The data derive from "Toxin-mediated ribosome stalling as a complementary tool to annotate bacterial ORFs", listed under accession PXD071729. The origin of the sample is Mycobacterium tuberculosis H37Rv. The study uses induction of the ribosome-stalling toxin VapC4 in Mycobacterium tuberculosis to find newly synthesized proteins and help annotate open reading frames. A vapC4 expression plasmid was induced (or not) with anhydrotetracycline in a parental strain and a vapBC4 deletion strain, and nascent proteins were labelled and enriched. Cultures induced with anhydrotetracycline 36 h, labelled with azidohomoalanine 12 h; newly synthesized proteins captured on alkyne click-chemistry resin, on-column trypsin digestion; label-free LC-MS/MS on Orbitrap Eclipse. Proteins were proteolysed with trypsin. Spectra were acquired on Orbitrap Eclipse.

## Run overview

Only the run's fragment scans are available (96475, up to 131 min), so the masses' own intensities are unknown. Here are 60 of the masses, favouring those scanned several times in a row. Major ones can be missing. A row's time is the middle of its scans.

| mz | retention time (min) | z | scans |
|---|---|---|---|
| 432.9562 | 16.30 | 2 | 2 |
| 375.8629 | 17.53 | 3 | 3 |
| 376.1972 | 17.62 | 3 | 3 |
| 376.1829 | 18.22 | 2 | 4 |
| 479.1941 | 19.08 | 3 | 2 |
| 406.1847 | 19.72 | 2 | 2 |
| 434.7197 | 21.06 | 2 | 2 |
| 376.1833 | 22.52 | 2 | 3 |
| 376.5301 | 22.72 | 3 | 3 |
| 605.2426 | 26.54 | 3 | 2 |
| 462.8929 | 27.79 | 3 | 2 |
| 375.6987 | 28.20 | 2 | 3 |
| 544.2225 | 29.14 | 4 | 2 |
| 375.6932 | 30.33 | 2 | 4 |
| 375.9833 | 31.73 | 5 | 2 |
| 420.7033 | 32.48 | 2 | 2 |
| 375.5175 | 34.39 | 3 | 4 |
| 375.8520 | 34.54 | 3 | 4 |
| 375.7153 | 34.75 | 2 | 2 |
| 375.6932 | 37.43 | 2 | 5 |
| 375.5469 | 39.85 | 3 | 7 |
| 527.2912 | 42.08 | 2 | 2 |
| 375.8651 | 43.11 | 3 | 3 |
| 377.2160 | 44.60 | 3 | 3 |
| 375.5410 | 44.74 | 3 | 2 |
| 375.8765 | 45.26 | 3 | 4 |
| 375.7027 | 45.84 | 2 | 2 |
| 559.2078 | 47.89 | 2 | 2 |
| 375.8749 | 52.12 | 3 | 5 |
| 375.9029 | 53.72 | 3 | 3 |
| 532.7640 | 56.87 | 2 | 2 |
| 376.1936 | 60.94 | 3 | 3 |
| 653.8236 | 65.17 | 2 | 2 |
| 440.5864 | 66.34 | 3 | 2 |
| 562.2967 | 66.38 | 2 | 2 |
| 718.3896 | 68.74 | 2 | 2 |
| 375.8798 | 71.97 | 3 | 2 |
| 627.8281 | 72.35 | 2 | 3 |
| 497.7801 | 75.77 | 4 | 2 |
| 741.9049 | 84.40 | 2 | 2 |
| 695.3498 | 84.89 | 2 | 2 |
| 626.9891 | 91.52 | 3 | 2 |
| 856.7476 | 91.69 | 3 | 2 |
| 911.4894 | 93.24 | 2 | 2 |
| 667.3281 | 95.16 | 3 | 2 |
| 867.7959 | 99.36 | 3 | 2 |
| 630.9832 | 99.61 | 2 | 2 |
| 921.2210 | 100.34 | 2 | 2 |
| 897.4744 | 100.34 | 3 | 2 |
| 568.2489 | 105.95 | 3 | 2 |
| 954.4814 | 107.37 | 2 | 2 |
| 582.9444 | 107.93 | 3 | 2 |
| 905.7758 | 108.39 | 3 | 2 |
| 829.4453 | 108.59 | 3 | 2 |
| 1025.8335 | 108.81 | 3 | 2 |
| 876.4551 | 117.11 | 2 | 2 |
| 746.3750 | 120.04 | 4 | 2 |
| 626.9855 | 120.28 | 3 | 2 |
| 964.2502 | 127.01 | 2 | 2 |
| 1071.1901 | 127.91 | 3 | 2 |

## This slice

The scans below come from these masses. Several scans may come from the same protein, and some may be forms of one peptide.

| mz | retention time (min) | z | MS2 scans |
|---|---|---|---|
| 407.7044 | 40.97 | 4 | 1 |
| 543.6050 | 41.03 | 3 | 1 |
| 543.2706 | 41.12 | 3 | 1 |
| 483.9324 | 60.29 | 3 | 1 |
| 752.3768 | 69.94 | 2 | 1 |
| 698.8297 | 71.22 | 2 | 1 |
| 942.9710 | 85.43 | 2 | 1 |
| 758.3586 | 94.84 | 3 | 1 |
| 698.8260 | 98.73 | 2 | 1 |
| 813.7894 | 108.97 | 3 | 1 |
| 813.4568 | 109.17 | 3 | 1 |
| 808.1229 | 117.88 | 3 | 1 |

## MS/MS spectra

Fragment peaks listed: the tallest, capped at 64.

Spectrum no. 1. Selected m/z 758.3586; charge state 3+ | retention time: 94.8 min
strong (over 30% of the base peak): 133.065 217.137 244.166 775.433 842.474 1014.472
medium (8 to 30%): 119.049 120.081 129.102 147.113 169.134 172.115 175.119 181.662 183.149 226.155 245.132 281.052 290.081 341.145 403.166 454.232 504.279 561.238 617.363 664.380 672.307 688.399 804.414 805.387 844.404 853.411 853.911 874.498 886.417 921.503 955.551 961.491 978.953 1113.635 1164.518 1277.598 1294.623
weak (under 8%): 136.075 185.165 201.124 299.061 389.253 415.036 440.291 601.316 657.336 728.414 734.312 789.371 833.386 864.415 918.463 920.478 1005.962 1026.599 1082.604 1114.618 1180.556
Peak labels: 120.081 -> imm. F | 129.102 -> y1-18 | 147.113 -> y1 | 217.137 -> a2 | 226.155 -> y2-18 | 244.166 -> y2 | 245.132 -> b2 | 440.291 -> y4 | 657.336 -> y6 | 804.414 -> y7 | 918.463 -> y8 | 978.953 -> y18^2+ | 1014.472 -> y19^2+ | 1164.518 -> y10 | 1277.598 -> y11
Interpretation: MIAGEGLADHIDMNFGC[+57.0215]PVPK as its M+1 isotope
Probability correct: 99%
Alternative assignments: none found
Protein: Probable tRNA-dihydrouridine synthase (dus, P9WNS7)

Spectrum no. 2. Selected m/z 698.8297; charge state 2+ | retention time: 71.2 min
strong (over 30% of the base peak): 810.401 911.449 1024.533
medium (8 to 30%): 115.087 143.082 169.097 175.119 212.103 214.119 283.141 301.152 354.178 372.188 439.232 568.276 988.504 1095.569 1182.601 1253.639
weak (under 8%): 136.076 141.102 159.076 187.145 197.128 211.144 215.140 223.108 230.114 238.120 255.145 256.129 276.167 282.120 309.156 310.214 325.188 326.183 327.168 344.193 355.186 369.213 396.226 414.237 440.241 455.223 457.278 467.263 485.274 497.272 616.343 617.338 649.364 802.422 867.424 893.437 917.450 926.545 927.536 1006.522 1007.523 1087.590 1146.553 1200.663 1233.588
Peak labels: 136.076 -> imm. Y | 175.119 -> y1 | 223.108 -> a2 | 616.343 -> y5 | 802.422 -> y6 | 917.450 -> y7 | 1146.553 -> y10 | 1233.588 -> y11
Interpretation: YSGTADWEQIAR
Probability correct: 90%
Alternative assignments: none found
Protein: Probable tRNA-dihydrouridine synthase (dus, P9WNS7)

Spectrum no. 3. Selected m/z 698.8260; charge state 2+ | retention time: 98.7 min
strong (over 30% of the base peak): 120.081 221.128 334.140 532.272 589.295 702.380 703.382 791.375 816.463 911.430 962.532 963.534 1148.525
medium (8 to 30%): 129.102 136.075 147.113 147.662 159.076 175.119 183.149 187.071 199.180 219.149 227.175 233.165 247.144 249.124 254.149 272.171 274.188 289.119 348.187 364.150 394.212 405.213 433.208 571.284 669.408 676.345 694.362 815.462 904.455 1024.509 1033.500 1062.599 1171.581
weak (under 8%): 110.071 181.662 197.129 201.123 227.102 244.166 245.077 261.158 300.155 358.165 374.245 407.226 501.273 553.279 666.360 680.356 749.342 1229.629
Peak labels: 120.081 -> imm. F | 175.119 -> y1 | 221.128 -> a2 | 249.124 -> b2 | 364.150 -> b3 | 676.345 -> y5 | 791.375 -> y6 | 904.455 -> y7 | 1033.500 -> y8 | 1148.525 -> y9
Interpretation: TFDELDC[+57.0215]LLDR
Probability correct: 99%
Alternative assignments: none found
Protein: Probable tRNA-dihydrouridine synthase (dus, P9WNS7)
Probable second peptide in the scan: GEFVFLIGPSGSGK (2+), giving 147.113 -> y1 | 187.071 -> b2 | 334.140 -> b3 | 348.187 -> y4 | 433.208 -> b4 | 532.272 -> y6 | 589.295 -> y7 | 702.380 -> y8 | 815.462 -> y9 | 962.532 -> y10

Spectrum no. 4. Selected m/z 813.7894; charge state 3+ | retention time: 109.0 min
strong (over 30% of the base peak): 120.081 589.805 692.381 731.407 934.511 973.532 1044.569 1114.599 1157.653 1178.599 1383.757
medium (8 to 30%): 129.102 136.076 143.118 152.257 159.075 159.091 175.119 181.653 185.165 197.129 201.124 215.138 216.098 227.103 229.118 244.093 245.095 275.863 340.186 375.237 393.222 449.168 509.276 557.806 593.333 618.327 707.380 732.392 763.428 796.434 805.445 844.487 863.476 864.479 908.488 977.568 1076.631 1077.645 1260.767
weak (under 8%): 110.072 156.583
Peak labels: 120.081 -> imm. F | 143.118 -> a2 | 175.119 -> y1 | 340.186 -> PIE internal | 393.222 -> y3 | 557.806 -> y11-64^2+ | 589.805 -> y11^2+ | 707.380 -> y6 | 731.407 -> y14^2+ | 763.428 -> b8-18 | 863.476 -> y8 | 864.479 -> y8 isotope | 908.488 -> y18^2+ | 934.511 -> y9 | 977.568 -> b10 | 1076.631 -> b11 | 1114.599 -> y11-64 | 1178.599 -> y11 | 1260.767 -> b13
Interpretation: IGPIELASPVVLAPM[+15.9949]AGVTNVAFR as its M+1 isotope
Probability correct: 90%
Alternative assignments: none found
Protein: Probable tRNA-dihydrouridine synthase (dus, P9WNS7)

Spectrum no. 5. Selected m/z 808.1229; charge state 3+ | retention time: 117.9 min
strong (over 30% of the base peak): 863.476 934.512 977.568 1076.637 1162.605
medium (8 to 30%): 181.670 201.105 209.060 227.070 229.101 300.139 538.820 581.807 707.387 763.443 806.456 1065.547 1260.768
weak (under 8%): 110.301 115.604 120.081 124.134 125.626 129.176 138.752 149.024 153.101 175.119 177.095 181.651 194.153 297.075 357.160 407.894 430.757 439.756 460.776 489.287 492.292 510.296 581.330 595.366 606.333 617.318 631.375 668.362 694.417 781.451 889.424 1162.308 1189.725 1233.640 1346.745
Peak labels: 120.081 -> imm. F | 153.101 -> b2-18 | 175.119 -> y1 | 201.105 -> PM-28 internal | 229.101 -> PM internal | 300.139 -> APM internal | 357.160 -> PMAG internal | 492.292 -> y4 | 510.296 -> b5 | 581.807 -> y11^2+ | 606.333 -> y5 | 617.318 -> y12^2+ | 694.417 -> b7 | 707.387 -> y6 | 763.443 -> b8-18 | 781.451 -> b8 | 806.456 -> y7 | 863.476 -> y8 | 934.512 -> y9 | 977.568 -> b10 | 1065.547 -> y10 | 1076.637 -> b11 | 1162.605 -> y11 | 1189.725 -> b12 | 1233.640 -> y12 | 1260.768 -> b13 | 1346.745 -> y13
Interpretation: IGPIELASPVVLAPMAGVTNVAFR
Probability correct: 99%
Alternative assignments: none found
Protein: Probable tRNA-dihydrouridine synthase (dus, P9WNS7)

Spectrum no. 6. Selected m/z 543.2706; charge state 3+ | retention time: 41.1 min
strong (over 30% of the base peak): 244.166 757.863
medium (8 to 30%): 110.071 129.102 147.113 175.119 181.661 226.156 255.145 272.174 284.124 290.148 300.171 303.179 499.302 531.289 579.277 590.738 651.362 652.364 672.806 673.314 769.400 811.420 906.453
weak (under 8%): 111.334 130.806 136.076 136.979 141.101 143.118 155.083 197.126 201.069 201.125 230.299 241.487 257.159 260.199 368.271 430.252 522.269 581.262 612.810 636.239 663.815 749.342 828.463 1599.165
Peak labels: 110.071 -> imm. H | 143.118 -> a2 | 175.119 -> y1 | 303.179 -> y3 | 522.269 -> y9^2+ | 531.289 -> y5 | 672.806 -> y12^2+ | 749.342 -> y14-17^2+ | 757.863 -> y14^2+ | 769.400 -> y7 | 906.453 -> y8
Interpretation: IGIDDAHHTHLDAGR
Probability correct: 99%
Alternative assignments: none found
Protein: Probable tRNA-dihydrouridine synthase (dus, P9WNS7)

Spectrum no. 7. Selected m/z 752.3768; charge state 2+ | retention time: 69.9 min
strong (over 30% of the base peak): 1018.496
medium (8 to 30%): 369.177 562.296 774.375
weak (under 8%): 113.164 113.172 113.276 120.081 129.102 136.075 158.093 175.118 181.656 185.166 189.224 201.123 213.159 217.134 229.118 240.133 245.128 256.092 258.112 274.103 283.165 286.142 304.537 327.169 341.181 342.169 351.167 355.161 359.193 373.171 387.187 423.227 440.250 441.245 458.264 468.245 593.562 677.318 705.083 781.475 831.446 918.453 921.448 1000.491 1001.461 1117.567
Peak labels: 120.081 -> imm. F | 158.093 -> y1-17 | 175.118 -> y1 | 201.123 -> a2 | 217.134 -> PF-28 internal | 229.118 -> b2 | 245.128 -> PF internal | 256.092 -> DGT-18 internal | 274.103 -> DGT internal | 286.142 -> b3 | 359.193 -> a4 | 369.177 -> b4-18 | 373.171 -> DGTV internal | 387.187 -> b4 | 468.245 -> b5-18 | 562.296 -> y6 | 677.318 -> y7 | 774.375 -> y8 | 921.448 -> y9 | 1000.491 -> y10-18 | 1001.461 -> y10-17 | 1018.496 -> y10 | 1117.567 -> y11
Interpretation: LDGTVPFPDSATGAR
Probability correct: 99%
Alternative assignments: none found
Protein: Probable tRNA-dihydrouridine synthase (dus, P9WNS7)

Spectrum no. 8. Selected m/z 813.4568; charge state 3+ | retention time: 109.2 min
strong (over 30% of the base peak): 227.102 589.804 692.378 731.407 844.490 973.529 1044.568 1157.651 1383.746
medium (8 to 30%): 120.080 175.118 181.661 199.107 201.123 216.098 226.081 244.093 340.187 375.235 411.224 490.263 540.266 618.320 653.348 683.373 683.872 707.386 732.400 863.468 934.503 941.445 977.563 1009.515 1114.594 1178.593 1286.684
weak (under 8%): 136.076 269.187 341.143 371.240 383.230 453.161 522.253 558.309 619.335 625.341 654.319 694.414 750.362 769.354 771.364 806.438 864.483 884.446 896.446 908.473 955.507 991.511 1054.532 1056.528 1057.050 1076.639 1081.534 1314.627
Against scan 5, this peptide measures about 16.00 Da heavier. The peaks in common include scan 5's b7, b10, b11, y1, y6, y7, y8 and y9. Shifted by that mass, divided by the ion's charge: scan 5's y10 to 1081.534, y11 to 1178.593, y11^2+ to 589.804.
Peak labels: 120.080 -> imm. F | 175.118 -> y1 | 589.804 -> y11^2+ | 694.414 -> b7 | 707.386 -> y6 | 731.407 -> y14^2+ | 806.438 -> y7 | 863.468 -> y8 | 934.503 -> y9 | 977.563 -> b10 | 1076.639 -> b11 | 1081.534 -> y10 | 1114.594 -> y11-64 | 1178.593 -> y11
Interpretation: IGPIELASPVVLAPM[+15.9949]AGVTNVAFR
Probability correct: 90%
Alternative assignments: none found
Protein: Probable tRNA-dihydrouridine synthase (dus, P9WNS7)
Probable second peptide in the scan: NEPELAELLQDSLR (2+), giving 244.093 -> b2 | 341.143 -> b3 | 375.235 -> y3 | 490.263 -> y4 | 618.320 -> y5 | 844.490 -> y7 | 973.529 -> y8 | 1009.515 -> b9 | 1044.568 -> y9 | 1157.651 -> y10 | 1286.684 -> y11 | 1383.746 -> y12

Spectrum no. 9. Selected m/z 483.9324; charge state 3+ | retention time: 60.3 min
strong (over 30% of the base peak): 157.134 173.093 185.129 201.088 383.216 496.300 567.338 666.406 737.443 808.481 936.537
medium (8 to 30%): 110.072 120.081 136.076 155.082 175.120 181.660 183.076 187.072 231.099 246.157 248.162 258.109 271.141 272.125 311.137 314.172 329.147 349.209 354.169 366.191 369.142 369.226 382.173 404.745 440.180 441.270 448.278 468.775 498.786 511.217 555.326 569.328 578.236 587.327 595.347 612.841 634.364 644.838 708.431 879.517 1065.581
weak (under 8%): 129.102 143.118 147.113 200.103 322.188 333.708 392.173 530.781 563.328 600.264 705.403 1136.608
Peak labels: 110.072 -> imm. H | 157.134 -> a2 | 173.093 -> AE-28 internal | 175.120 -> y1 | 183.076 -> AE-18 internal | 185.129 -> b2 | 187.072 -> EG internal | 200.103 -> GAA internal | 201.088 -> AE internal | 246.157 -> y2 | 258.109 -> AEG internal | 271.141 -> GAAA internal | 272.125 -> AEA internal | 314.172 -> b3 | 322.188 -> ALH internal | 329.147 -> AEGA internal | 333.708 -> y6^2+ | 366.191 -> y3-17 | 369.226 -> y7^2+ | 383.216 -> y3 | 404.745 -> y8^2+ | 468.775 -> y10^2+ | 496.300 -> y4 | 567.338 -> y5 | 666.406 -> y6 | 737.443 -> y7 | 808.481 -> y8 | 879.517 -> y9 | 936.537 -> y10 | 1065.581 -> y11
Interpretation: IAEAEGAAAVALHAR
Probability correct: 99%
Alternative assignments: none found
Protein: Probable tRNA-dihydrouridine synthase (dus, P9WNS7)
Probable second peptide in the scan: EELFVTTK (2+), giving 147.113 -> y1 | 248.162 -> y2 | 349.209 -> y3 | 448.278 -> y4 | 595.347 -> y5 | 708.431 -> y6

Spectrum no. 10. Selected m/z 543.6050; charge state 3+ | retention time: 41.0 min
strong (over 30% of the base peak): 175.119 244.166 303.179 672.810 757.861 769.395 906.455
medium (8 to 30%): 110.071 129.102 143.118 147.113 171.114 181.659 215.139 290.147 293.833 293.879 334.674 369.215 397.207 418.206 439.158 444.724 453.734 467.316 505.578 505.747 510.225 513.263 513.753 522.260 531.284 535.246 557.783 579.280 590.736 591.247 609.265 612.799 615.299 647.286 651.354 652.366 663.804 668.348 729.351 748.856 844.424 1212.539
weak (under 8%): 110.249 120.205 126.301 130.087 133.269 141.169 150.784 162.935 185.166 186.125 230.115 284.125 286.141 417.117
Peak labels: 110.071 -> imm. H | 143.118 -> a2 | 171.114 -> b2 | 175.119 -> y1 | 286.141 -> GID internal | 303.179 -> y3 | 334.674 -> y6^2+ | 418.206 -> y4 | 439.158 -> DDAH internal | 444.724 -> y8-18^2+ | 453.734 -> y8^2+ | 505.578 -> y14^3+ | 513.263 -> y9-18^2+ | 513.753 -> y9-17^2+ | 522.260 -> y9^2+ | 531.284 -> y5 | 557.783 -> y10^2+ | 615.299 -> y11^2+ | 663.804 -> y12-18^2+ | 668.348 -> y6 | 672.810 -> y12^2+ | 729.351 -> y13^2+ | 748.856 -> y14-18^2+ | 757.861 -> y14^2+ | 769.395 -> y7 | 906.455 -> y8 | 1212.539 -> y11-17
Interpretation: IGIDDAHHTHLDAGR as its M+1 isotope
Probability correct: 99%
Alternative assignments: none found
Protein: Probable tRNA-dihydrouridine synthase (dus, P9WNS7)

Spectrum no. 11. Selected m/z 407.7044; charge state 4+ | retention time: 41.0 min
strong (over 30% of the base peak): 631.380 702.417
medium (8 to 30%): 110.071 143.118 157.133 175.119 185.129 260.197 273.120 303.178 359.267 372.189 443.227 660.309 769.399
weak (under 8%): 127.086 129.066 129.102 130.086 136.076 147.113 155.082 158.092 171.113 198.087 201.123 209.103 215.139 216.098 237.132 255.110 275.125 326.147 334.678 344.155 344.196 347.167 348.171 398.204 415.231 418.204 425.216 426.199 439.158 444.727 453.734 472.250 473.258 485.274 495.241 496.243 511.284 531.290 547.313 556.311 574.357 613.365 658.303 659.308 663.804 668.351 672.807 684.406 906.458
The same neutral mass as scan 6, at another charge and at about the same time. Recurring here: scan 6's y1, y3, y5, y7, y8 and y12^2+.
Peak labels: 110.071 -> imm. H | 143.118 -> a2 | 158.092 -> y1-17 | 171.113 -> b2 | 175.119 -> y1 | 303.178 -> y3 | 334.678 -> y6^2+ | 372.189 -> y10^3+ | 418.204 -> y4 | 439.158 -> DDAH internal | 444.727 -> y8-18^2+ | 453.734 -> y8^2+ | 496.243 -> b5-18 | 531.290 -> y5 | 663.804 -> y12-18^2+ | 668.351 -> y6 | 672.807 -> y12^2+ | 769.399 -> y7 | 906.458 -> y8
Interpretation: IGIDDAHHTHLDAGR
Probability correct: 99%
Alternative assignments: none found
Protein: Probable tRNA-dihydrouridine synthase (dus, P9WNS7)
Probable second peptide in the scan: IAGSQVLK (2+), giving 147.113 -> y1 | 185.129 -> b2 | 260.197 -> y2 | 359.267 -> y3 | 556.311 -> b6 | 574.357 -> y5 | 631.380 -> y6 | 702.417 -> y7

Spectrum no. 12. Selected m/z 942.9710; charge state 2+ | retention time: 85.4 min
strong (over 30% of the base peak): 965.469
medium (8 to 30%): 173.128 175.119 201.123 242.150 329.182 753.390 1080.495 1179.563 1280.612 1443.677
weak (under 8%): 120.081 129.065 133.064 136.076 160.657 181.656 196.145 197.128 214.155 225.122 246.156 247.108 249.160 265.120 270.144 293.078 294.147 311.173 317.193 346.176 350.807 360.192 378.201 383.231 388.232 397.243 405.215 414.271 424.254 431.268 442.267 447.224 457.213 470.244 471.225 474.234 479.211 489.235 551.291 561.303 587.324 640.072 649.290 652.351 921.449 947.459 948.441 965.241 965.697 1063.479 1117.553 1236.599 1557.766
Peak labels: 136.076 -> imm. Y | 173.128 -> a2 | 175.119 -> y1 | 201.123 -> b2 | 214.155 -> LQ-28 internal | 242.150 -> LQ internal | 246.156 -> y2 | 247.108 -> YT-18 internal | 265.120 -> YT internal | 311.173 -> b3-18 | 317.193 -> y3 | 329.182 -> b3 | 360.192 -> LYT-18 internal | 378.201 -> LYT internal | 388.232 -> y4 | 405.215 -> QLY internal | 414.271 -> a4 | 424.254 -> b4-18 | 442.267 -> b4 | 474.234 -> y9-18^2+ | 479.211 -> YTVD internal | 551.291 -> y5 | 587.324 -> b5-18 | 753.390 -> y7 | 947.459 -> y9-18 | 948.441 -> y9-17 | 965.469 -> y9 | 1063.479 -> y10-17 | 1080.495 -> y10 | 1179.563 -> y11 | 1280.612 -> y12 | 1443.677 -> y13
Interpretation: SLQLYTVDPDTTYAAAR
Probability correct: 99%
Alternative assignments: none found
Protein: Probable tRNA-dihydrouridine synthase (dus, P9WNS7)

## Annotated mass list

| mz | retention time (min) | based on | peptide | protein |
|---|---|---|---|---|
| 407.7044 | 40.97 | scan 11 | IGIDDAHHTHLDAGR | dus |
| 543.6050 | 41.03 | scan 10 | IGIDDAHHTHLDAGR as its M+1 isotope | dus |
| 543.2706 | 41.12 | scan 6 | IGIDDAHHTHLDAGR | dus |
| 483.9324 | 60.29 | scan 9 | IAEAEGAAAVALHAR | dus |
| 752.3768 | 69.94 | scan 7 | LDGTVPFPDSATGAR | dus |
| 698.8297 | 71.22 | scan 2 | YSGTADWEQIAR | dus |
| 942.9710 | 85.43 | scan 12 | SLQLYTVDPDTTYAAAR | dus |
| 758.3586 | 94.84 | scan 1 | MIAGEGLADHIDMNFGC[+57.0215]PVPK as its M+1 isotope | dus |
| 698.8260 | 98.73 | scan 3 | TFDELDC[+57.0215]LLDR | dus |
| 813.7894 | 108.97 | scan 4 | IGPIELASPVVLAPM[+15.9949]AGVTNVAFR as its M+1 isotope | dus |
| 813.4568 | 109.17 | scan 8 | IGPIELASPVVLAPM[+15.9949]AGVTNVAFR | dus |
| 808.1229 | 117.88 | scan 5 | IGPIELASPVVLAPMAGVTNVAFR | dus |

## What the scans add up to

- Scans 1, 2, 3, 4, 5, 6, 7, 8, 9, 10, 11 and 12: 8 peptides of Probable tRNA-dihydrouridine synthase (dus, P9WNS7). These scans cover residues 15-38, 87-124, 165-194, 200-211 and 329-354 of its 389 residues.